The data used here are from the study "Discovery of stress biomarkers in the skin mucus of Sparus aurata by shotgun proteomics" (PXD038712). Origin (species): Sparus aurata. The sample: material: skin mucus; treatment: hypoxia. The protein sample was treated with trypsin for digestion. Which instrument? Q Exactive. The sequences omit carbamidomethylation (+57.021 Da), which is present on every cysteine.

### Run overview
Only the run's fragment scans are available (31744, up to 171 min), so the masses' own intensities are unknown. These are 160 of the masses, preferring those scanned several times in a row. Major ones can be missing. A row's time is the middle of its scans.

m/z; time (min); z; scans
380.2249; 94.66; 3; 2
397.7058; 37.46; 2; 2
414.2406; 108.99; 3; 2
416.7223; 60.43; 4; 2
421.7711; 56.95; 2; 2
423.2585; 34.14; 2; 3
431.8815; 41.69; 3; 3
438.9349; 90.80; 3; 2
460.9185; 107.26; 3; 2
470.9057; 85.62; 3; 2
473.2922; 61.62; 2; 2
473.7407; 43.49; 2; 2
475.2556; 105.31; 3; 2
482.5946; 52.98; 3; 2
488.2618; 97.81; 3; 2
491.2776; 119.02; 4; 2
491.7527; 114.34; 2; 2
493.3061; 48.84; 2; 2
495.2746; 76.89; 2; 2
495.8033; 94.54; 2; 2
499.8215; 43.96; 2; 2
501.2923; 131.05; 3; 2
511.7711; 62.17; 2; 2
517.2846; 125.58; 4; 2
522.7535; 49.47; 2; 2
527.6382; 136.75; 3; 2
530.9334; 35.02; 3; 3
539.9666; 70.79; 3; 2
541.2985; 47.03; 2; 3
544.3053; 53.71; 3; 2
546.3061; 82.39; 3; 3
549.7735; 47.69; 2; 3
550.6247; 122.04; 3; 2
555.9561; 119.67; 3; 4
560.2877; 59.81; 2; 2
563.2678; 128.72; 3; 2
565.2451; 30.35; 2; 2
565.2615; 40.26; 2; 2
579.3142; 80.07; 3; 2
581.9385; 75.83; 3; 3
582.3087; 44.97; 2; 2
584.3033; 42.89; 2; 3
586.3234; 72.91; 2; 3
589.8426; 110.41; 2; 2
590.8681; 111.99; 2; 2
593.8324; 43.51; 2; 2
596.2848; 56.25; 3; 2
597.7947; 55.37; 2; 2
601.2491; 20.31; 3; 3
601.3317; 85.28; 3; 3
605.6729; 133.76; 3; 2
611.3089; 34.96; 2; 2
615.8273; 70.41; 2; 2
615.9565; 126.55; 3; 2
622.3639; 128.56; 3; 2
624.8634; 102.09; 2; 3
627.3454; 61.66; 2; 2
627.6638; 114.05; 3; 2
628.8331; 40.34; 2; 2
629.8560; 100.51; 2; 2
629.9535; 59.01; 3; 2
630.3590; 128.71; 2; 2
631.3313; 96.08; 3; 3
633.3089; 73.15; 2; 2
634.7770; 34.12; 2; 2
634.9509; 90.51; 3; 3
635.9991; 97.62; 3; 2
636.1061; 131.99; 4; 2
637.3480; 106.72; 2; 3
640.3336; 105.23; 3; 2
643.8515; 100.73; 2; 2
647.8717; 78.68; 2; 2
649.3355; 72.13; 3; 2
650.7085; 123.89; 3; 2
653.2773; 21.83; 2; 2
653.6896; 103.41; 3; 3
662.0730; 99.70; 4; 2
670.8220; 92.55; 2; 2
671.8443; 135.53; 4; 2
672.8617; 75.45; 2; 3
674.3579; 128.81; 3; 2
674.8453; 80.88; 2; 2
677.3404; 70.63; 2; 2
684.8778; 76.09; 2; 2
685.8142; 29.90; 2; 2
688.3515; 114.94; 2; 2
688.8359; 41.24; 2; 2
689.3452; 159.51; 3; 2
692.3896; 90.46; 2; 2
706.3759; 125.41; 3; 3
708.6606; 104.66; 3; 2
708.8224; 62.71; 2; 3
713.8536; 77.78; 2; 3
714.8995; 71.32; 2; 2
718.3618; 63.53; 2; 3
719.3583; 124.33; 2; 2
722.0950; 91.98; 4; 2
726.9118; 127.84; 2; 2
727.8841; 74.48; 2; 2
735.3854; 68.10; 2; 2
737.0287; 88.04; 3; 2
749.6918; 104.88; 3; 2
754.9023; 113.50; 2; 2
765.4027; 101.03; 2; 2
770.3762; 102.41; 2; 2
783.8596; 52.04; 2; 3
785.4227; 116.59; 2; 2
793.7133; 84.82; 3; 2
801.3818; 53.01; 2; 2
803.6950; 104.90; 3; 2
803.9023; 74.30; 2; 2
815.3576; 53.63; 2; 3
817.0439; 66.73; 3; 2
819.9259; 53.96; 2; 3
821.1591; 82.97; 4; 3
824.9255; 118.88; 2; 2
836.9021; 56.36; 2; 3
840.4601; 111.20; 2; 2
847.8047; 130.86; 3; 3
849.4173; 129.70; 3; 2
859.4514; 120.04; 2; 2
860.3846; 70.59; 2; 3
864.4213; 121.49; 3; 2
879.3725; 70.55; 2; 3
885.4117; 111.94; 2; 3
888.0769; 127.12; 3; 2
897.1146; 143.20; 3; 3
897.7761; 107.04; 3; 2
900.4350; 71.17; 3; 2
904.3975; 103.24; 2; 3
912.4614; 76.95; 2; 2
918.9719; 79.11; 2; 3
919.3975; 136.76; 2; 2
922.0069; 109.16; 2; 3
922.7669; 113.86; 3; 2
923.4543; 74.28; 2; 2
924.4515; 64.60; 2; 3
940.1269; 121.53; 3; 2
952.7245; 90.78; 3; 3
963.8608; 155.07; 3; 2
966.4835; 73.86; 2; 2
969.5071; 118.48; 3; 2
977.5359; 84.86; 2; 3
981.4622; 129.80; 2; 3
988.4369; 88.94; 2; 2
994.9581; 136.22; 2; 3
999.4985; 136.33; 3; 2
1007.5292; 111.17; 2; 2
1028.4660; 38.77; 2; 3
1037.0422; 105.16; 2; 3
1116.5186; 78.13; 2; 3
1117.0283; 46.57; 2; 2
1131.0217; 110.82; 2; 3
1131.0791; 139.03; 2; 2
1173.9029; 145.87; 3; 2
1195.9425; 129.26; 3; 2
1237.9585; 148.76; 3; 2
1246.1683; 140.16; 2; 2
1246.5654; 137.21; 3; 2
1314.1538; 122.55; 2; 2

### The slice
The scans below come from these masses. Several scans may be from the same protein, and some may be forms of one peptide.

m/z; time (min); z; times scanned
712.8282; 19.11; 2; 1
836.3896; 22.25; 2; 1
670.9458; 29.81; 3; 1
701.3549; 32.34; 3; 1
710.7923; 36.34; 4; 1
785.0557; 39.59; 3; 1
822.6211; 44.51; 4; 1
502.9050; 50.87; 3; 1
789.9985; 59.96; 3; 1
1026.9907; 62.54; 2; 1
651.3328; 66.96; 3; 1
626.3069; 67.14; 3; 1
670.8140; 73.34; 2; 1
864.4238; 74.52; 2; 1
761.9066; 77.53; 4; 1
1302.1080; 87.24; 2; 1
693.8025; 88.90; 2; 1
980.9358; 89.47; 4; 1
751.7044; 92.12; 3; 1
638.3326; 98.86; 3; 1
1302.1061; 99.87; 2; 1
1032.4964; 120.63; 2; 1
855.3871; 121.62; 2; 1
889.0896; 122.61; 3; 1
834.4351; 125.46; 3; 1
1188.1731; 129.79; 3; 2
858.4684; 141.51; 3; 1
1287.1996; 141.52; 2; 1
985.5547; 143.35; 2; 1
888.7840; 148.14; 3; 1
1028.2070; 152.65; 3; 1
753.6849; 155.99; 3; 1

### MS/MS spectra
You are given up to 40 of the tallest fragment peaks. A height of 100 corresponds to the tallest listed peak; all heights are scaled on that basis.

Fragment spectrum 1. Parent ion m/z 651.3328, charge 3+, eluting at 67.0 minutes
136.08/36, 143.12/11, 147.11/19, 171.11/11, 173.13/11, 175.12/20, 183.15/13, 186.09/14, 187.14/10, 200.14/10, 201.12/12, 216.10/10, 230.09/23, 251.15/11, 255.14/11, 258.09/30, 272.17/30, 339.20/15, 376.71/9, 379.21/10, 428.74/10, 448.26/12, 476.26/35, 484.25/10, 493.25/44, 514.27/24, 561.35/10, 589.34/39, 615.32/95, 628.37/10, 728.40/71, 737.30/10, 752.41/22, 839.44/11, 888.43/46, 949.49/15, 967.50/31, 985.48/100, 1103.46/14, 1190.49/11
Ranked matches:
#1 PLQHIYSQPCITNQPR [99%]
From: a variant or close relative of von Willebrand factor A domain containing 5A (LOC115566844, A0A671W9F6)
Marked peaks:
  175.12 y1
  272.17 y2
  514.27 y4
  615.32 y5
  728.40 y6
  888.43 y7
  985.48 y8
  493.25 y8(2+)
  339.20 b3
  476.26 b4
  589.34 b5
  752.41 b6
  376.71 b6(2+)
  839.44 b7
  967.50 b8
  484.25 b8(2+)
  255.14 y2-NH3
  949.49 b8-H2O
  183.15 a2
  448.26 a4
  561.35 a5
  216.10 internal SQ
  230.09 internal PC-CO
  251.15 internal HI
  258.09 internal PC
  379.21 internal LQH
  136.08 imm. Y

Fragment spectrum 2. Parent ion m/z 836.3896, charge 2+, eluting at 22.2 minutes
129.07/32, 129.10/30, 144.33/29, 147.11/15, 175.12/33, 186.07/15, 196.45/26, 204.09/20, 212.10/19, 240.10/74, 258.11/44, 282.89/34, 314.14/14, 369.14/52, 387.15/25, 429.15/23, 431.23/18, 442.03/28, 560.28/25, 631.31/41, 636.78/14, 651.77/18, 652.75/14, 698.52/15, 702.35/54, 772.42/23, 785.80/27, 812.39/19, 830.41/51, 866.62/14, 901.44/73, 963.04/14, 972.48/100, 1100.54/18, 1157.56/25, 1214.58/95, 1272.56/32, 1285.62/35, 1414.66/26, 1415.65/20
Ranked matches:
#1 EQEAGGQAAQAAEQQR [99%]
From: Sperm antigen with calponin homology and coiled-coil domains 1 (SPECC1, A0A671YGS5)
Marked peaks:
  175.12 y1
  431.23 y3
  560.28 y4
  631.31 y5
  702.35 y6
  830.41 y7
  901.44 y8
  972.48 y9
  1100.54 y10
  1157.56 y11
  1214.58 y12
  1285.62 y13
  1414.66 y14
  258.11 b2
  387.15 b3
  812.39 y7-H2O
  240.10 b2-H2O
  369.14 b3-H2O
  129.07 internal AG
  314.14 internal AGGQ

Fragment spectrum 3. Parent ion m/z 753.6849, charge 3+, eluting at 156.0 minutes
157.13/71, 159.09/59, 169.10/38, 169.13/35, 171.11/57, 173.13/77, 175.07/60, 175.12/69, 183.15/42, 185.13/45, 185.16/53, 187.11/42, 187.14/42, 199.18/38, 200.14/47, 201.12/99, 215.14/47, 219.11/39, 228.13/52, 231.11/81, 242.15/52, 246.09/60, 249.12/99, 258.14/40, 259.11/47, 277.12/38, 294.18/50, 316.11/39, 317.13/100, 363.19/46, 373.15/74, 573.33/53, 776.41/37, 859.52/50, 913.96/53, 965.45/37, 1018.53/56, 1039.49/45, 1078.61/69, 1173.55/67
Ranked matches:
#1 DSDDPLAHIHFMAEGEVTFK [60%]
#2 other [40%]
From: Endoplasmin (HSP90B1, A0A671XH81), if the peptide is right
Marked peaks:
  294.18 y2
  913.96 y16(2+)
  175.07 a2

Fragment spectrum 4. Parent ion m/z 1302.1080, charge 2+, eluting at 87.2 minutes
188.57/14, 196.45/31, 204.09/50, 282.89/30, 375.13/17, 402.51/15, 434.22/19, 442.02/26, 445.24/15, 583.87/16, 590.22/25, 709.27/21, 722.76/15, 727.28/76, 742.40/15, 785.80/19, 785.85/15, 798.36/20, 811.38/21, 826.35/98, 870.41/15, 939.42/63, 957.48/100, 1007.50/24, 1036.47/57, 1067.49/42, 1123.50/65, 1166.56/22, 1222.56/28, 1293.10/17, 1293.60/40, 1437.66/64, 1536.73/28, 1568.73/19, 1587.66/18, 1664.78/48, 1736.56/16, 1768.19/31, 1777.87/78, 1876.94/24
Ranked matches:
#1 [Acetyl]-MNSNTHVIQVTNVSPSTTSEQMR [99%]
From: Serine and arginine rich splicing factor 11 (SRSF11, A0A671Z3N8)
Marked peaks:
  434.22 y3
  1036.47 y9
  1123.50 y10
  1222.56 y11
  1437.66 y13
  1536.73 y14
  1777.87 y16
  1876.94 y17
  1007.50 y18(2+)
  375.13 b3
  590.22 b5
  727.28 b6
  826.35 b7
  939.42 b8
  1067.49 b9
  1166.56 b10
  1664.78 b15
  709.27 b6-H2O
  798.36 a7
  1293.10 prec-H2O(2+)
  1293.60 prec-NH3(2+)

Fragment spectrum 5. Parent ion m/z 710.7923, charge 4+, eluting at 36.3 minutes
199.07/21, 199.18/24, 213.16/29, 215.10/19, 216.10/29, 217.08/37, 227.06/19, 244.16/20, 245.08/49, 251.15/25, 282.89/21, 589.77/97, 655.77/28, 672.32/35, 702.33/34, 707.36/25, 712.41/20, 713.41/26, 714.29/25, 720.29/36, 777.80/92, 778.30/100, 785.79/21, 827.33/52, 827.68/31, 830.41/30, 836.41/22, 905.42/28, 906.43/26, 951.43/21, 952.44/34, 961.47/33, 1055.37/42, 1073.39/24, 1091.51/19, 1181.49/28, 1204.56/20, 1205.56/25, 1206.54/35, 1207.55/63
Ranked matches:
#1 EDDPEDKDEIVDEEDDDESTRTDK via the M+1 peak [90%]
From: Endoplasmin (HSP90B1, A0A671XH81)
Marked peaks:
  707.36 y6
  836.41 y7
  951.43 y8
  1181.49 y10
  655.77 y11(2+)
  720.29 y12(2+)
  777.80 y13(2+)
  245.08 b2
  1073.39 b9
  227.06 b2-H2O
  1055.37 b9-H2O
  217.08 a2
  714.29 internal PEDKDE
  778.30 y13(2+)+i
  952.44 y8+i

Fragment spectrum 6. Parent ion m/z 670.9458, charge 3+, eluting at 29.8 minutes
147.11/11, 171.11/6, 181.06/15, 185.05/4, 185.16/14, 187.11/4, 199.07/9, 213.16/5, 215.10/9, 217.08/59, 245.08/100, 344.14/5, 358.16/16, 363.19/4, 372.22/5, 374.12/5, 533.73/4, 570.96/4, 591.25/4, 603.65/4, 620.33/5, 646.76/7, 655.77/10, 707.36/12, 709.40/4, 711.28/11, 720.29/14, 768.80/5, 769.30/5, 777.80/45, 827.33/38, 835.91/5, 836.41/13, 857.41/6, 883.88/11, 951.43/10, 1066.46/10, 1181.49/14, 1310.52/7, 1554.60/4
Ranked matches:
#1 DEIVDEEDDDESTRTDK [99%]
From: Endoplasmin (HSP90B1, A0A671XH81)
Marked peaks:
  147.11 y1
  363.19 y3
  620.33 y5
  707.36 y6
  836.41 y7
  951.43 y8
  1066.46 y9
  533.73 y9(2+)
  1181.49 y10
  591.25 y10(2+)
  1310.52 y11
  655.77 y11(2+)
  720.29 y12(2+)
  1554.60 y13
  777.80 y13(2+)
  827.33 y14(2+)
  883.88 y15(2+)
  245.08 b2
  358.16 b3
  646.76 y11-H2O(2+)
  711.28 y12-H2O(2+)
  768.80 y13-H2O(2+)
  217.08 a2
  185.16 internal IV-CO
  187.11 internal VD-CO
  213.16 internal IV
  215.10 internal VD
  344.14 internal VDE
  374.12 internal DEE
  769.30 y13-H2O(2+)+i

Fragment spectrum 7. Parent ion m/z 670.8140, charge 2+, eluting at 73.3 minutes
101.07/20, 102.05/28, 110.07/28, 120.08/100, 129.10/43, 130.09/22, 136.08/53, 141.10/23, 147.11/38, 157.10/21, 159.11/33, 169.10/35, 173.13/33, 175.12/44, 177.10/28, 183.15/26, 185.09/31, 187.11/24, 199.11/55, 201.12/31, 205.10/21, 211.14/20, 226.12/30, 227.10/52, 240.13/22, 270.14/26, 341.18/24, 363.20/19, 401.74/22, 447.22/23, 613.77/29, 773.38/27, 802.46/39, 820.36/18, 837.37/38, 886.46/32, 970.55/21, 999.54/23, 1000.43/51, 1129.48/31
Ranked matches:
#1 LPEYSSEDIMR via the M+1 peak [99%]
From: E3 ubiquitin-protein ligase (HECTD1, A0A671UDV7)
Marked peaks:
  175.12 y1
  837.37 y7
  1000.43 y8
  1129.48 y9
  613.77 y10(2+)
  211.14 b2
  183.15 a2
  102.05 imm. E
  136.08 imm. Y

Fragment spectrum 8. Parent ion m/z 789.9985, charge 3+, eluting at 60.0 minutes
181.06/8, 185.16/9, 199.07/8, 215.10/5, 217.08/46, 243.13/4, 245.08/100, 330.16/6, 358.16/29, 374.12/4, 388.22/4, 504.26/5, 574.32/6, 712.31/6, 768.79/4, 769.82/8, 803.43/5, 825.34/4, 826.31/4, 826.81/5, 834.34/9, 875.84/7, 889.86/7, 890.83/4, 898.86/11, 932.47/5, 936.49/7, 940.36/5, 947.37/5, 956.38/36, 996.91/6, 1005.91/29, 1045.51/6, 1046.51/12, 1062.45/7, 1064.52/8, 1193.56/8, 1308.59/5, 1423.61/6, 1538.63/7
Ranked matches:
#1 DEIVDEEDDDESTRTDKDEL [50%]
#2 DEIVDEEDDDESTRTDKDEI [50%]
Mass alone cannot separate the I and L versions.
From: Endoplasmin (HSP90B1, A0A671XH81)
Marked peaks (best match):
  504.26 y4
  1064.52 y9
  1193.56 y10
  1308.59 y11
  1423.61 y12
  712.31 y12(2+)
  1538.63 y13
  769.82 y13(2+)
  834.34 y14(2+)
  898.86 y15(2+)
  956.38 y16(2+)
  1005.91 y17(2+)
  1062.45 y18(2+)
  245.08 b2
  358.16 b3
  996.91 b17(2+)
  243.13 y2-H2O
  1046.51 y9-H2O
  825.34 y14-H2O(2+)
  889.86 y15-H2O(2+)
  947.37 y16-H2O(2+)
  217.08 a2
  330.16 a3
  215.10 internal VD
  374.12 internal DEE

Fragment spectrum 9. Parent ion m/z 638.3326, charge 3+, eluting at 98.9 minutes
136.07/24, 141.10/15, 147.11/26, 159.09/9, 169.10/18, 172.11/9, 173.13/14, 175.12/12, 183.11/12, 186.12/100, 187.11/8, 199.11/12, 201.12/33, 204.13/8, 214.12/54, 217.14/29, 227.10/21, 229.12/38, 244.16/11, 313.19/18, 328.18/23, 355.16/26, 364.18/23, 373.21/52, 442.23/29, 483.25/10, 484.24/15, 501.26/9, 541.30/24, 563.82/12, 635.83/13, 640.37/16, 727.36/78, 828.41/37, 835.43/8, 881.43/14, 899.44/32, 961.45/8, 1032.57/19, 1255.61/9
Ranked matches:
#1 NVVEVVSSSLATPEQPEK [99%]
From: Ubiquitin carboxyl-terminal hydrolase (USP10, A0A671XR58)
Marked peaks:
  147.11 y1
  373.21 y3
  187.11 y3(2+)
  501.26 y4
  727.36 y6
  364.18 y6(2+)
  828.41 y7
  899.44 y8
  214.12 b2
  313.19 b3
  442.23 b4
  541.30 b5
  640.37 b6
  483.25 y4-H2O
  484.24 y4-NH3
  881.43 y8-H2O
  1255.61 y12-H2O
  186.12 a2
  173.13 internal SL-CO
  183.11 internal SL-H2O
  199.11 internal TP
  201.12 internal SL
  227.10 internal PE
  229.12 internal VE
  328.18 internal VVE
  355.16 internal PEQ

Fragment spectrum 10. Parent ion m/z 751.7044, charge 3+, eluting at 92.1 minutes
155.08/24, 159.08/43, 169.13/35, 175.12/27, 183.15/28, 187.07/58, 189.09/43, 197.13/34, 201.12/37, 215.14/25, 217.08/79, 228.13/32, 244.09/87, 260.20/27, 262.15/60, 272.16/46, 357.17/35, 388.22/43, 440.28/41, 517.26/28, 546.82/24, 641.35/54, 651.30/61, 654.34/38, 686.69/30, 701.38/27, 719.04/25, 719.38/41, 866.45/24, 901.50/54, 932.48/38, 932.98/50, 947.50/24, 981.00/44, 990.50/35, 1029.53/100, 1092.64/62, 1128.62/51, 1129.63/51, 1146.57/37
Ranked matches:
#1 SEVQEEVECAPSPHLSLTLK [60%]
#2 other [40%]
From: E3 ubiquitin-protein ligase (HECTD1, A0A671UDV7), if the peptide is right
Marked peaks:
  260.20 y2
  1092.64 y10
  546.82 y10(2+)
  217.08 b2
  189.09 a2

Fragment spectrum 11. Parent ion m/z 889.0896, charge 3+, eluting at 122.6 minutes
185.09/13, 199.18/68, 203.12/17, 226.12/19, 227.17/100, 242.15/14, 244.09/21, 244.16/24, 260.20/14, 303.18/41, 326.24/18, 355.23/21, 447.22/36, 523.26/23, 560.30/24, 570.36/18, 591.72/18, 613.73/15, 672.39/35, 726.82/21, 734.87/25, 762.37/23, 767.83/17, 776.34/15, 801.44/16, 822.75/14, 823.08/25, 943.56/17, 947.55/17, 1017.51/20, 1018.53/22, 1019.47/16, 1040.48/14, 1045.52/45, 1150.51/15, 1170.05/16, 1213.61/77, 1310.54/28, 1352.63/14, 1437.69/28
Ranked matches:
#1 LLVMEDENANVDEMDFKPDTVIK [90%]
From: Cullin-1 (CUL1, A0A671XA06)
Marked peaks:
  260.20 y2
  672.39 y6
  947.55 y8
  1437.69 y12
  1040.48 y18(2+)
  227.17 b2
  326.24 b3
  199.18 a2

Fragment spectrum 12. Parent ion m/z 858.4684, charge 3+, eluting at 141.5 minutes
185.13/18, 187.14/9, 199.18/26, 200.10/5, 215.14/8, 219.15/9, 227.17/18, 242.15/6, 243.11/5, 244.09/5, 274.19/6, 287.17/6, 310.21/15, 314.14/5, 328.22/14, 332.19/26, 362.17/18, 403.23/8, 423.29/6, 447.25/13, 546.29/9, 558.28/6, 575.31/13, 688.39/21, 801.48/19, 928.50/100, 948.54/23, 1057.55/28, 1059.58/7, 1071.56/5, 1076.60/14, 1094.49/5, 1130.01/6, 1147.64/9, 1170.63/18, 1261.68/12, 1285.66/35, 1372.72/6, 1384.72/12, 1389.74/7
Ranked matches:
#1 IITITGTQDQIQNAQFLLQNSVK [99%]
From: Heterogeneous nuclear ribonucleoprotein K (HNRNPK, A0A671V346)
Marked peaks:
  447.25 y4
  575.31 y5
  688.39 y6
  801.48 y7
  948.54 y8
  1076.60 y9
  1147.64 y10
  1261.68 y11
  1389.74 y12
  227.17 b2
  328.22 b3
  1071.56 b10
  558.28 y5-NH3
  1059.58 y9-NH3
  1372.72 y12-NH3
  310.21 b3-H2O
  423.29 b4-H2O
  199.18 a2
  187.14 internal IT-CO
  200.10 internal AQ
  215.14 internal IT
  242.15 internal QI
  243.11 internal QN
  244.09 internal QD
  314.14 internal QNA

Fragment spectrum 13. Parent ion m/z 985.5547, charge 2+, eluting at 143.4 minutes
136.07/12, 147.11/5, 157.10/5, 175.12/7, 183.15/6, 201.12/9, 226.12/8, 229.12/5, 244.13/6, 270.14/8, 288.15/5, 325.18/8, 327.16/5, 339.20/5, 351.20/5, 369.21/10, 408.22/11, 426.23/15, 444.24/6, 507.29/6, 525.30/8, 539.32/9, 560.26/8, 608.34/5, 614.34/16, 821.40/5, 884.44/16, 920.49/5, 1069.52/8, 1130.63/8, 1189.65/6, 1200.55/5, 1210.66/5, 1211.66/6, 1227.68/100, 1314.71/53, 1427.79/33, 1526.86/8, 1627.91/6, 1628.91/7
Ranked matches:
#1 GVSVTVLSPPITALFQGQR [50%]
#2 GVSVTVLSPPITAIFQGQR [50%]
Mass alone cannot separate the I and L versions.
From: von Willebrand factor A domain containing 5A (LOC115566844, A0A671W9F6)
Marked peaks (best match):
  175.12 y1
  920.49 y8
  1130.63 y10
  1227.68 y11
  614.34 y11(2+)
  1314.71 y12
  1427.79 y13
  1526.86 y14
  1627.91 y15
  157.10 b2
  244.13 b3
  444.24 b5
  1210.66 y11-NH3
  226.12 b3-H2O
  325.18 b4-H2O
  426.23 b5-H2O
  525.30 b6-H2O
  201.12 internal VT
  270.14 internal SVT-H2O
  288.15 internal SVT
  1211.66 y11-NH3+i
  1628.91 y15+i

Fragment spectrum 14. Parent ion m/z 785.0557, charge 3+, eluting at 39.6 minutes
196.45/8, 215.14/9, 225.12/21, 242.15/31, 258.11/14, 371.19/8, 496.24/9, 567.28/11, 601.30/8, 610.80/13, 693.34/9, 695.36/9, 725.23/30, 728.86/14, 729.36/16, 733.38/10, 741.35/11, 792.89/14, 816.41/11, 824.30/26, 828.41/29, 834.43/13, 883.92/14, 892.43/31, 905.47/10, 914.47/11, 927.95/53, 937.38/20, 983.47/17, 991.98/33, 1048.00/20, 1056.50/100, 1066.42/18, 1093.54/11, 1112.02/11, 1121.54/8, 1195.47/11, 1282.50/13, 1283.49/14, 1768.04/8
Ranked matches:
#1 LQEQAQAQAQREEELGSQGPR [90%]
From: Sperm antigen with calponin homology and coiled-coil domains 1 (SPECC1, A0A671YGS5)
Marked peaks:
  601.30 y6
  693.34 y12(2+)
  728.86 y13(2+)
  792.89 y14(2+)
  828.41 y15(2+)
  892.43 y16(2+)
  927.95 y17(2+)
  991.98 y18(2+)
  1056.50 y19(2+)
  242.15 b2
  371.19 b3
  883.92 y16-NH3(2+)
  983.47 y18-NH3(2+)
  1112.02 y20-NH3(2+)
  225.12 b2-NH3
  258.11 internal QE
  729.36 y13(2+)+i

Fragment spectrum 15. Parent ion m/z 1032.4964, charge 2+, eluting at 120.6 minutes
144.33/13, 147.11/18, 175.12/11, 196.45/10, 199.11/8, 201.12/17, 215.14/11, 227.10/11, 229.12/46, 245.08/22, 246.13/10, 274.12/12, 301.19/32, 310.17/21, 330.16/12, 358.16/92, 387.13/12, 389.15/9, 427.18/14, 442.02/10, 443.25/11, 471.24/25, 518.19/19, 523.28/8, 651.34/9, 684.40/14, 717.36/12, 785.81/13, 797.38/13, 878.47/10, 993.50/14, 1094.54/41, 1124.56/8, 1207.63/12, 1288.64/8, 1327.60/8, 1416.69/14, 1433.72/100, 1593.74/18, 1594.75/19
Ranked matches:
#1 IDEICPEITDNLQNVYK [99%]
From: Interferon-induced protein 44-like (LOC115574114, A0A671TXC7)
Marked peaks:
  147.11 y1
  310.17 y2
  523.28 y4
  651.34 y5
  878.47 y7
  993.50 y8
  1094.54 y9
  1207.63 y10
  1433.72 y12
  717.36 y12(2+)
  1593.74 y13
  797.38 y13(2+)
  229.12 b2
  358.16 b3
  471.24 b4
  1416.69 y12-NH3
  201.12 a2
  330.16 a3
  443.25 a4
  199.11 internal PE-CO
  215.14 internal IT
  227.10 internal PE
  245.08 internal DE
  246.13 internal IC-CO
  274.12 internal IC
  387.13 internal CPE
  518.19 internal DEIC
  1594.75 y13+i

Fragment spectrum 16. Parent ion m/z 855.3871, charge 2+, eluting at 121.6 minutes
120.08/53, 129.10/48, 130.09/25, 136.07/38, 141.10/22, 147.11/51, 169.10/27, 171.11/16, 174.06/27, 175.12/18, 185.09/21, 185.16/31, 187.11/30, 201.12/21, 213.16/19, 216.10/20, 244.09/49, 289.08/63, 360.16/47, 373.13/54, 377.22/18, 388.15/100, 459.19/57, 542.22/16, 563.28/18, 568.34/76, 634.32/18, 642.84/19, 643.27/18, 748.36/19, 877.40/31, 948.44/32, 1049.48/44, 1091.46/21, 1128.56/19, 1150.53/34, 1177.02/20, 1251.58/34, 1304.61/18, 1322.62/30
Ranked matches:
#1 [Acetyl]-MDVATTTAENAGEMVK [99%]
From: DNA replication licensing factor MCM6 (MCM6, A0A671TUN1)
Marked peaks:
  147.11 y1
  377.22 y3
  563.28 y5
  634.32 y6
  748.36 y7
  877.40 y8
  948.44 y9
  1049.48 y10
  1150.53 y11
  1251.58 y12
  1322.62 y13
  174.06 b1
  289.08 b2
  388.15 b3
  459.19 b4
  129.10 y1-H2O
  130.09 y1-NH3
  1304.61 y13-H2O
  542.22 b5-H2O
  643.27 b6-H2O
  360.16 a3
  171.11 internal VA
  216.10 internal EN-CO
  244.09 internal EN

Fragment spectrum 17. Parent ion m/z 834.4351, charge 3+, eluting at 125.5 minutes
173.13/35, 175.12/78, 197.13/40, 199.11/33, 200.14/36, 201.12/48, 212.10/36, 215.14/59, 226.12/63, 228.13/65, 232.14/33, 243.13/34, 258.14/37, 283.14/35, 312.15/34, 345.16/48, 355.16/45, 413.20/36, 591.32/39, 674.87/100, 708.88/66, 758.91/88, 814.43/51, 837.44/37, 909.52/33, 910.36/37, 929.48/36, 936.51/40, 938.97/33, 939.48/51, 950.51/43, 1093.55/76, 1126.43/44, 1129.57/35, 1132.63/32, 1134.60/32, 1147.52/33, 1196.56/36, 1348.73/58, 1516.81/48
Ranked matches:
#1 TPVDTEDVQPAPNIDHLLSNIGR [90%]
From: Rho GTPase activating protein 23 (ARHGAP23, A0A671W241)
Marked peaks:
  175.12 y1
  232.14 y2
  909.52 y8
  1348.73 y12
  674.87 y12(2+)
  1516.81 y14
  758.91 y14(2+)
  199.11 b2
  413.20 b4
  814.43 y15-NH3(2+)
  283.14 internal APN
  312.15 internal PVD

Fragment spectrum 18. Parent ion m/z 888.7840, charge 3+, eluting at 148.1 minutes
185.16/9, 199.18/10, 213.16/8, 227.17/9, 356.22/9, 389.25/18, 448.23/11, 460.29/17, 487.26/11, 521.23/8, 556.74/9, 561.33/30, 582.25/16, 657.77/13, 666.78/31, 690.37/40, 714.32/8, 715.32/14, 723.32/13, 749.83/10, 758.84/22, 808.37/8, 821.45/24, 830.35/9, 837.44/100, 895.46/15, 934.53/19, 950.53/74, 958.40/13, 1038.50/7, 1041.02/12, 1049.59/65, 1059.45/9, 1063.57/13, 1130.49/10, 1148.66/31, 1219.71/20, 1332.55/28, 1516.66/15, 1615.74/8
Ranked matches:
#1 KVGDDAEDQTASDLAVVLFETATLR [99%]
From: Endoplasmin (HSP90B1, A0A671XH81)
Marked peaks:
  389.25 y3
  460.29 y4
  561.33 y5
  690.37 y6
  837.44 y7
  950.53 y8
  1049.59 y9
  1148.66 y10
  1219.71 y11
  715.32 b7
  830.35 b8
  958.40 b9
  1059.45 b10
  1130.49 b11
  1332.55 b13
  666.78 b13(2+)
  723.32 b14(2+)
  1516.66 b15
  758.84 b15(2+)
  1615.74 b16
  808.37 b16(2+)
  521.23 b10-H2O(2+)
  556.74 b11-H2O(2+)
  657.77 b13-H2O(2+)
  714.32 b14-H2O(2+)
  749.83 b15-H2O(2+)
  185.16 internal VL-CO
  213.16 internal VL

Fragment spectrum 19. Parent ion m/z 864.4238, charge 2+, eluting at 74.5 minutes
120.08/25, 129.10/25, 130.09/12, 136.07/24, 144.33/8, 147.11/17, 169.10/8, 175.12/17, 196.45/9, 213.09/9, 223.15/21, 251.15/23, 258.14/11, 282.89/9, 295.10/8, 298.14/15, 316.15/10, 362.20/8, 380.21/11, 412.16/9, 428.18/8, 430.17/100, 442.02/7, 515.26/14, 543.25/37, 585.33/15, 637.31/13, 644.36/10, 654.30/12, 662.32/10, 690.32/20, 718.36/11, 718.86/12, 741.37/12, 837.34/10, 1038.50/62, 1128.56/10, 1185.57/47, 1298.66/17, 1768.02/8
Ranked matches:
#1 YEHIFPTSVEYSQK [90%]
From: von Willebrand factor A domain containing 5A (LOC115566844, A0A671W9F6)
Marked peaks:
  147.11 y1
  362.20 y3
  654.30 y5
  1038.50 y9
  1185.57 y10
  1298.66 y11
  718.36 y12(2+)
  430.17 b3
  543.25 b4
  690.32 b5
  129.10 y1-H2O
  130.09 y1-NH3
  258.14 y2-NH3
  412.16 b3-H2O
  515.26 a4
  662.32 a5
  223.15 internal HI-CO
  251.15 internal HI
  298.14 internal SVE-H2O
  316.15 internal SVE
  120.08 imm. F
  136.07 imm. Y
  718.86 y12(2+)+i

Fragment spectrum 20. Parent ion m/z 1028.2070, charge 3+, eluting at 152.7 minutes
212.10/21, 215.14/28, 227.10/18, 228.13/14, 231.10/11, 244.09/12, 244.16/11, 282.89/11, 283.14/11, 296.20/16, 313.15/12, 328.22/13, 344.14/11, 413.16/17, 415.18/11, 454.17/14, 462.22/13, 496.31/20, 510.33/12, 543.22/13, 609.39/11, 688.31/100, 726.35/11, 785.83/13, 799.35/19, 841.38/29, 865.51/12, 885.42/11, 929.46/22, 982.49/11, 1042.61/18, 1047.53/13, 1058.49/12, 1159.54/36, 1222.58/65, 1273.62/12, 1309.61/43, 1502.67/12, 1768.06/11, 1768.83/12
Ranked matches:
#1 IAKPEVNLMSLLSALDDITELQPEADEK [90%]
From: SKI2 subunit of superkiller complex (SKIC2, A0A671WY58)
Marked peaks:
  462.22 y4
  688.31 y6
  929.46 y8
  1058.49 y9
  1159.54 y10
  1502.67 y13
  865.51 b8
  799.35 y7-NH3
  296.20 b3-NH3
  344.14 internal LDD
  413.16 internal PEAD
  415.18 internal ALDD

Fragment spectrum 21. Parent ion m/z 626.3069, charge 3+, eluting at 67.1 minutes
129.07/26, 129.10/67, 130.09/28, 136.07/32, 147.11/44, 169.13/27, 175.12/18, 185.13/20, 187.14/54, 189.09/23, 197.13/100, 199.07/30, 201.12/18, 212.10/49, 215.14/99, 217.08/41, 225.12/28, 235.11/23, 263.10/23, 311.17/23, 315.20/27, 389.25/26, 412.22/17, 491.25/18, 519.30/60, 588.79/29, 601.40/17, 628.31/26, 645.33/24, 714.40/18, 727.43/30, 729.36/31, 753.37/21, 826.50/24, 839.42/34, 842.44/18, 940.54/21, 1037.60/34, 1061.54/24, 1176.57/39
Ranked matches:
#1 EIESEIDSEEDLVNKK [90%]
From: DNA replication licensing factor MCM6 (MCM6, A0A671TUN1)
Marked peaks:
  147.11 y1
  389.25 y3
  601.40 y5
  1061.54 y9
  1176.57 y10
  588.79 y10(2+)
  645.33 y11(2+)
  753.37 y13(2+)
  129.10 y1-H2O
  130.09 y1-NH3
  225.12 b2-H2O
  215.14 a2

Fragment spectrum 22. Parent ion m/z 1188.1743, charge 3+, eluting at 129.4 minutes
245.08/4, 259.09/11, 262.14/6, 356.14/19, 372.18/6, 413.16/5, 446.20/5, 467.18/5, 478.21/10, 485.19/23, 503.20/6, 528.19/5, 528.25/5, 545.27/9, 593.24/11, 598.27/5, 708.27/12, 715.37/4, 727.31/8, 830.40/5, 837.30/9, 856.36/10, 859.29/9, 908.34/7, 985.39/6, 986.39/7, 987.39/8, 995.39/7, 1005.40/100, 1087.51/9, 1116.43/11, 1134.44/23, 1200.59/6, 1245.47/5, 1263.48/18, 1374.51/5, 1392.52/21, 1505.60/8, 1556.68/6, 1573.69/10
Ranked matches:
#1 LSMNVGLDEQIEDEPEEELEEEPAEDDSEDK [99%]
From: Endoplasmin (HSP90B1, A0A671XH81)
Marked peaks:
  262.14 y2
  478.21 y4
  593.24 y5
  708.27 y6
  837.30 y7
  908.34 y8
  1005.40 y9
  503.20 y9(2+)
  1134.44 y10
  1263.48 y11
  1392.52 y12
  1505.60 y13
  995.39 y17(2+)
  446.20 b4
  545.27 b5
  715.37 b7
  830.40 b8
  1087.51 b10
  1200.59 b11
  1573.69 b14
  987.39 y9-H2O
  1116.43 y10-H2O
  1245.47 y11-H2O
  1374.51 y12-H2O
  986.39 y17-H2O(2+)
  528.25 b5-NH3
  1556.68 b14-NH3
  245.08 internal DE
  259.09 internal EE
  356.14 internal EPE
  372.18 internal EEL
  413.16 internal PAED
  485.19 internal EPEE
  528.19 internal PAEDD
  598.27 internal PEEEL
  727.31 internal PEEELE

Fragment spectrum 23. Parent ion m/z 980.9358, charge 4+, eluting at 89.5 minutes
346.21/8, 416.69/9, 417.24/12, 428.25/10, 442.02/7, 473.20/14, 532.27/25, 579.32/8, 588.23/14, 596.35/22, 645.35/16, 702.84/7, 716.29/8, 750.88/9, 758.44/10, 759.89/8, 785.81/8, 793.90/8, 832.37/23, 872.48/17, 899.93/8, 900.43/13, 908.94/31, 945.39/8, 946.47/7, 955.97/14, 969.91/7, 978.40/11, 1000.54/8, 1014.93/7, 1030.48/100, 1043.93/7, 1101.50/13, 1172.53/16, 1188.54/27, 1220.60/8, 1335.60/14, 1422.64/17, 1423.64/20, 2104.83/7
Ranked matches:
#1 SPPTTQTQEQKDDDDEGTMPPYDDQTQNLIDAAQK [60%]
#2 other [40%]
From: Glucosidase 2 subunit beta (PRKCSH, A0A671V788), if the peptide is right
Marked peaks:
  346.21 y3
  417.24 y4
  532.27 y5
  645.35 y6
  758.44 y7
  872.48 y8
  1000.54 y9
  908.94 y16(2+)
  899.93 y16-H2O(2+)
  900.43 y16-NH3(2+)
  978.40 b18-H2O(2+)
  1043.93 b19-H2O(2+)
  473.20 internal PPYD
  588.23 internal PPYDD
  716.29 internal PPYDDQ

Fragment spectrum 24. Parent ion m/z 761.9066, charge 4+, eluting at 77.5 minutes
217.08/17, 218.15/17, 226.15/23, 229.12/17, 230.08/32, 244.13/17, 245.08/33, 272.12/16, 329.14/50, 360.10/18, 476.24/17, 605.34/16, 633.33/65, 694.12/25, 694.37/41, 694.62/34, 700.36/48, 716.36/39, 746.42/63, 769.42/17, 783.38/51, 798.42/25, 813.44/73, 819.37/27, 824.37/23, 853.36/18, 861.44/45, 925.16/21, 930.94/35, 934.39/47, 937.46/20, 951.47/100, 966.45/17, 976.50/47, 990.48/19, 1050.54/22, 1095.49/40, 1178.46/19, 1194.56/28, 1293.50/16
Ranked matches: unidentified

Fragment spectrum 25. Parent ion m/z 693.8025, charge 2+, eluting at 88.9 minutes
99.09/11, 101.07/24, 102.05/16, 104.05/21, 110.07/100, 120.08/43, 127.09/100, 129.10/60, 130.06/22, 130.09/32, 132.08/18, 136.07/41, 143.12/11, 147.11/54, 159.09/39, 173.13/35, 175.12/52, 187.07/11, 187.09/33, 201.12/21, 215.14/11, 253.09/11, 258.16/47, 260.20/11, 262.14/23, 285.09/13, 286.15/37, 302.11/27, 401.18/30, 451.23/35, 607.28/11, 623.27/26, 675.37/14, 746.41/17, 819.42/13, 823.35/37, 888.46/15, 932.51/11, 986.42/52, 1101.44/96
Ranked matches:
#1 VWDYEAGDFER [99%]
From: a variant or close relative of Lissencephaly-1 homolog (pafah1b1, A0A671X6F5)
Marked peaks:
  175.12 y1
  451.23 y3
  623.27 y5
  823.35 y7
  986.42 y8
  1101.44 y9
  286.15 b2
  401.18 b3
  258.16 a2
  302.11 internal WD
  102.05 imm. E
  120.08 imm. F
  136.07 imm. Y
  159.09 imm. W

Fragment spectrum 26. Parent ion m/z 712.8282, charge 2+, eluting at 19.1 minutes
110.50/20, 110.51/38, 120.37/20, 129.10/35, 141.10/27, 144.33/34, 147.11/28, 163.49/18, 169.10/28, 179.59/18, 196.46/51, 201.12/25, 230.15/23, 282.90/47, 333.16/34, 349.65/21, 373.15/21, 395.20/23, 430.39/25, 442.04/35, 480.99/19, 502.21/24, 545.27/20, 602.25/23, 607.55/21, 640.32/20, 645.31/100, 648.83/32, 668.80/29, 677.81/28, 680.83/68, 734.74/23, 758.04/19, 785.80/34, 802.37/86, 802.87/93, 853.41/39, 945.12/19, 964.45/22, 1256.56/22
Ranked matches:
#1 APM[Oxidation]QQTTQQTM[Oxidation]K [90%]
From: Plectin b (LOC115567390, A0A671WL22)
Marked peaks:
  147.11 y1
  395.20 y3
  853.41 y7
  1256.56 y10
  169.10 b2
  129.10 y1-H2O
  230.15 y2-CH4SO
  964.45 y8-NH3
  668.80 y11-NH3(2+)
  141.10 a2
  680.83 prec-CH4SO(2+)

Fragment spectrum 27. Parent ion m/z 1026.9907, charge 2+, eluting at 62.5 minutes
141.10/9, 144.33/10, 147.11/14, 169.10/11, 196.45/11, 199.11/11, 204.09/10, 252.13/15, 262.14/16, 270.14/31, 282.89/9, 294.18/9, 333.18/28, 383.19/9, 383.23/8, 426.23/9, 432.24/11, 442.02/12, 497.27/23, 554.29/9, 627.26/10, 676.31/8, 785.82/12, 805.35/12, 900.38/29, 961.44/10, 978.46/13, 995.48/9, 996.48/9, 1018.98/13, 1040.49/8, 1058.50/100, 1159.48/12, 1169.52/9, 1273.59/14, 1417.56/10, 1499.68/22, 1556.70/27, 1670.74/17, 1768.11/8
Ranked matches:
#1 APTLNGPESQPGVEEDVADK [99%]
From: Ubiquitin carboxyl-terminal hydrolase (USP10, A0A671XR58)
Marked peaks:
  147.11 y1
  262.14 y2
  333.18 y3
  432.24 y4
  676.31 y6
  805.35 y7
  961.44 y9
  1058.50 y10
  1273.59 y12
  1499.68 y14
  1556.70 y15
  1670.74 y16
  169.10 b2
  270.14 b3
  383.23 b4
  497.27 b5
  554.29 b6
  995.48 b10
  1040.49 y10-H2O
  1169.52 y11-NH3
  252.13 b3-H2O
  978.46 b10-NH3
  141.10 a2
  199.11 internal PT
  383.19 internal PGVE
  426.23 internal PTLN
  627.26 internal PGVEED
  996.48 b10+i

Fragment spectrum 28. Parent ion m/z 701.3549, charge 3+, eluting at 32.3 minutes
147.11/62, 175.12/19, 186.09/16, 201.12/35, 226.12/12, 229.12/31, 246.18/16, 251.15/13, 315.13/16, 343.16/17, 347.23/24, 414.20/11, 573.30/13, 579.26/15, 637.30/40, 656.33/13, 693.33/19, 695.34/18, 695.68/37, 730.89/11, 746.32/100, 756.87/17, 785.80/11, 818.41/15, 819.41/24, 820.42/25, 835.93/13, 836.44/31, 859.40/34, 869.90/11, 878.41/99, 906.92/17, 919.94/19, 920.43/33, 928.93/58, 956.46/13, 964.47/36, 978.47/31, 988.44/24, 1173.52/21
Ranked matches:
#1 RLEQENQSLREEQDTVK [90%]
From: FYVE and coiled-coil domain-containing protein 1 (FYCO1, A0A671V9P5)
Marked peaks:
  147.11 y1
  246.18 y2
  347.23 y3
  656.33 b5
  756.87 b12(2+)
  878.41 b14(2+)
  928.93 b15(2+)
  978.47 b16(2+)
  964.47 y16-H2O(2+)
  869.90 b14-NH3(2+)
  919.94 b15-H2O(2+)
  920.43 b15-NH3(2+)
  695.34 prec-H2O(3+)
  695.68 prec-NH3(3+)
  201.12 internal SL
Probable second peptide in the scan: VENAELPEDEEK (2+), giving b2 229.12, b3 343.16, b4 414.20, y6 746.32, y7 859.40, y8 988.44, y10 1173.52

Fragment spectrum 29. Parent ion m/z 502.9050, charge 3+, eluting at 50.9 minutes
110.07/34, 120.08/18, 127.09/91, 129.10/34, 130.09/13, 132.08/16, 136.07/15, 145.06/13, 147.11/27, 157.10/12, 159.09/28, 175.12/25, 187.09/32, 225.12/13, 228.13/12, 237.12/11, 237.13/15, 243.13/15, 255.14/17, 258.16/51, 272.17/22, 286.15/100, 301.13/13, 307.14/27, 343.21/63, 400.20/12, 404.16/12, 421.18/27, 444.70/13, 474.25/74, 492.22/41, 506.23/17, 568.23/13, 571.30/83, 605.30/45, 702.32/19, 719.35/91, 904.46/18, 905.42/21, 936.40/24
Ranked matches:
#1 DGPVHVSEDPMAPR [99%]
From: Ubiquitin carboxyl-terminal hydrolase (USP10, A0A671XR58)
Marked peaks:
  175.12 y1
  272.17 y2
  343.21 y3
  474.25 y4
  571.30 y5
  286.15 y5(2+)
  506.23 b5
  605.30 b6
  936.40 b9
  255.14 y2-NH3
  145.06 a2
  237.13 internal VH
  110.07 imm. H
Probable second peptide in the scan: VWNLANCK (2+), giving y1 147.11, y2 307.14, b3 400.20, y3 421.18, y4 492.22, y6 719.35, y7 905.42

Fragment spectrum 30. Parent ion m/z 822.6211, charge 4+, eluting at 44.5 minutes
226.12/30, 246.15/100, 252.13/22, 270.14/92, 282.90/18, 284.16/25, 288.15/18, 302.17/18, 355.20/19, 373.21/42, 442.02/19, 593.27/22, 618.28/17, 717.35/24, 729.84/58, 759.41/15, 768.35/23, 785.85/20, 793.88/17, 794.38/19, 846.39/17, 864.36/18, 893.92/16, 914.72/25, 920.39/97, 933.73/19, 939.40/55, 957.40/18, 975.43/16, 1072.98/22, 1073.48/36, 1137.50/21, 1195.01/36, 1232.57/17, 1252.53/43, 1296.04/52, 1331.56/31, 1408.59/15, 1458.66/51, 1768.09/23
Ranked matches:
#1 VSTLAGPASDDENEDEAKPEKEEEVQEDAR [99%]
From: E3 ubiquitin-protein ligase (HECTD1, A0A671UDV7)
Marked peaks:
  246.15 y2
  618.28 y5
  717.35 y6
  846.39 y7
  975.43 y8
  1232.57 y10
  1458.66 y12
  729.84 y12(2+)
  793.88 y13(2+)
  893.92 y15(2+)
  1072.98 y18(2+)
  1137.50 y19(2+)
  1195.01 y20(2+)
  1252.53 y21(2+)
  1296.04 y22(2+)
  864.36 y22(3+)
  1331.56 y23(2+)
  920.39 y24(3+)
  1408.59 y25(2+)
  939.40 y25(3+)
  288.15 b3
  270.14 b3-H2O
  226.12 internal AGP
  284.16 internal STL-H2O
  302.17 internal STL
  355.20 internal KPE
  373.21 internal STLA
  794.38 y13(2+)+i
  1073.48 y18(2+)+i

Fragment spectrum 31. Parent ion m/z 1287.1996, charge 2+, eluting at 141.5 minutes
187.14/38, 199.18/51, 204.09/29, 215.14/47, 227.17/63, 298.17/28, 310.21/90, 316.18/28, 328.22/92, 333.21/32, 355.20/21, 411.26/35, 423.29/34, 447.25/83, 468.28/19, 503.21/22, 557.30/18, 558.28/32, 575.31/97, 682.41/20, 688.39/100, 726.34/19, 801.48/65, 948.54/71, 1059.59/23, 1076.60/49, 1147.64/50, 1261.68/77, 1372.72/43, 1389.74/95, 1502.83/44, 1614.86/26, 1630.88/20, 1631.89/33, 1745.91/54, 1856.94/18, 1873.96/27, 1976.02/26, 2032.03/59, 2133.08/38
Same neutral mass as scan 12, at another charge and at about the same time. Recurring here: scan 12's y5, y6, y7, y8, y9, y10, y11 and y12.
Ranked matches:
#1 IITITGTQDQIQNAQFLLQNSVK [99%]
From: Heterogeneous nuclear ribonucleoprotein K (HNRNPK, A0A671V346)
Marked peaks:
  333.21 y3
  447.25 y4
  575.31 y5
  688.39 y6
  801.48 y7
  948.54 y8
  1076.60 y9
  1147.64 y10
  1261.68 y11
  1389.74 y12
  1502.83 y13
  1630.88 y14
  1745.91 y15
  1873.96 y16
  2032.03 y18
  2133.08 y19
  227.17 b2
  328.22 b3
  316.18 y3-NH3
  557.30 y5-H2O
  558.28 y5-NH3
  1372.72 y12-NH3
  1856.94 y16-NH3
  310.21 b3-H2O
  423.29 b4-H2O
  682.41 b7-H2O
  199.18 a2
  187.14 internal IT-CO
  215.14 internal IT
  1631.89 y14+i

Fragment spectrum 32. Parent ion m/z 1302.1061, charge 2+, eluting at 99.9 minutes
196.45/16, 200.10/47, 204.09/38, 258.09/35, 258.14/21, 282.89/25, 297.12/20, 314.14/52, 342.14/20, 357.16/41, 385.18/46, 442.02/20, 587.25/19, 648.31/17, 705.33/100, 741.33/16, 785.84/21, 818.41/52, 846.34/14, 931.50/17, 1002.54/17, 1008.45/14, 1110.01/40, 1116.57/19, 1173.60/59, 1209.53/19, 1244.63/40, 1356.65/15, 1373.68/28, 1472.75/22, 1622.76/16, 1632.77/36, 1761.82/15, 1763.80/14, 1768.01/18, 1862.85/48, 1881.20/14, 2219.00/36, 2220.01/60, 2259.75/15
Ranked matches:
#1 AQNAPCVTECVEAGNALLGCNVQK [99%]
From: a variant or close relative of von Willebrand factor A domain containing 5A (LOC115566844, A0A671W9F6)
Marked peaks:
  648.31 y5
  705.33 y6
  818.41 y7
  931.50 y8
  1002.54 y9
  1116.57 y10
  1173.60 y11
  1244.63 y12
  1373.68 y13
  1472.75 y14
  1632.77 y15
  1761.82 y16
  1862.85 y17
  2219.00 y20
  1110.01 y20(2+)
  200.10 b2
  314.14 b3
  385.18 b4
  741.33 b7
  258.14 y2-NH3
  1356.65 y13-NH3
  297.12 b3-NH3
  258.09 internal PC
  357.16 internal PCV
  587.25 internal PCVTE
  2220.01 y20+i

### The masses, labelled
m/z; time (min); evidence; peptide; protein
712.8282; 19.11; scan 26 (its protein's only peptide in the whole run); APM[Oxidation]QQTTQQTM[Oxidation]K; Plectin b (A0A671WL22) (rests on one peptide)
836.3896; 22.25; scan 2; EQEAGGQAAQAAEQQR; SPECC1
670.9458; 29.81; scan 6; DEIVDEEDDDESTRTDK; HSP90B1
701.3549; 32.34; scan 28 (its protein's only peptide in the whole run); RLEQENQSLREEQDTVK; FYCO1 (rests on one peptide)
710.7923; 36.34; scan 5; EDDPEDKDEIVDEEDDDESTRTDK via the M+1 peak; HSP90B1
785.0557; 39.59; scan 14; LQEQAQAQAQREEELGSQGPR; SPECC1
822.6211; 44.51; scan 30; VSTLAGPASDDENEDEAKPEKEEEVQEDAR; HECTD1
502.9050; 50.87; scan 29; DGPVHVSEDPMAPR; USP10
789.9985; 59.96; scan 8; DEIVDEEDDDESTRTDKDEL (I or L uncertain); HSP90B1
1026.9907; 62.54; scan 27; APTLNGPESQPGVEEDVADK; USP10
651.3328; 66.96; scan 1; PLQHIYSQPCITNQPR; a variant or close relative of von Willebrand factor A domain containing 5A (A0A671W9F6)
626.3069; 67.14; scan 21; EIESEIDSEEDLVNKK; MCM6
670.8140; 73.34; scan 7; LPEYSSEDIMR via the M+1 peak; HECTD1
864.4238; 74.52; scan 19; YEHIFPTSVEYSQK; von Willebrand factor A domain containing 5A (A0A671W9F6)
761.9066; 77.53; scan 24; unknown; -
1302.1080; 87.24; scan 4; [Acetyl]-MNSNTHVIQVTNVSPSTTSEQMR; SRSF11
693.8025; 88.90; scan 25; VWDYEAGDFER; a variant or close relative of pafah1b1
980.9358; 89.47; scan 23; SPPTTQTQEQKDDDDEGTMPPYDDQTQNLIDAAQK (uncertain); PRKCSH, if the peptide is right
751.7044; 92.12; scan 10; SEVQEEVECAPSPHLSLTLK (uncertain); HECTD1, if the peptide is right
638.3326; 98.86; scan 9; NVVEVVSSSLATPEQPEK; USP10
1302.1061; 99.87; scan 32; AQNAPCVTECVEAGNALLGCNVQK; a variant or close relative of von Willebrand factor A domain containing 5A (A0A671W9F6)
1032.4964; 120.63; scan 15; IDEICPEITDNLQNVYK; Interferon-induced protein 44-like (A0A671TXC7)
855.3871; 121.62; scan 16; [Acetyl]-MDVATTTAENAGEMVK; MCM6
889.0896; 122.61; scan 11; LLVMEDENANVDEMDFKPDTVIK; CUL1
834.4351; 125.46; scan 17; TPVDTEDVQPAPNIDHLLSNIGR; ARHGAP23
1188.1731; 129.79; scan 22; LSMNVGLDEQIEDEPEEELEEEPAEDDSEDK; HSP90B1
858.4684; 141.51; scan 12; IITITGTQDQIQNAQFLLQNSVK; HNRNPK
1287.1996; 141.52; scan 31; IITITGTQDQIQNAQFLLQNSVK; HNRNPK
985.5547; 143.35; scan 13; GVSVTVLSPPITALFQGQR (I or L uncertain); von Willebrand factor A domain containing 5A (A0A671W9F6)
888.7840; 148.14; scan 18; KVGDDAEDQTASDLAVVLFETATLR; HSP90B1
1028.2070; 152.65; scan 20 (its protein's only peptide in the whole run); IAKPEVNLMSLLSALDDITELQPEADEK; SKIC2 (rests on one peptide)
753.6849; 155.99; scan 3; DSDDPLAHIHFMAEGEVTFK (uncertain); HSP90B1, if the peptide is right

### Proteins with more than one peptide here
- Scans 1, 13, 19 and 32: 4 peptides of von Willebrand factor A domain containing 5A (LOC115566844, A0A671W9F6) or of its close relatives.
- Scans 2 and 14: 2 peptides of Sperm antigen with calponin homology and coiled-coil domains 1 (SPECC1, A0A671YGS5). These scans cover residues 434-454 and 518-533 of its 782 residues.
- Scans 5, 6, 8, 18 and 22: 5 peptides of Endoplasmin (HSP90B1, A0A671XH81). These scans cover residues 705-729 and 750-807 of its 840 residues. Scan 3 may belong here too.
- Scans 7 and 30: 2 peptides of E3 ubiquitin-protein ligase (HECTD1, A0A671UDV7). These scans cover residues 624-653 and 2553-2563 of its 2578 residues. Scan 10 may belong here too.
- Scans 9, 27 and 29: 3 peptides of Ubiquitin carboxyl-terminal hydrolase (USP10, A0A671XR58). These scans cover residues 428-445, 451-464 and 623-642 of its 869 residues.
- Scans 16 and 21: 2 peptides of DNA replication licensing factor MCM6 (MCM6, A0A671TUN1). These scans cover residues 5-20 and 757-772 of its 874 residues.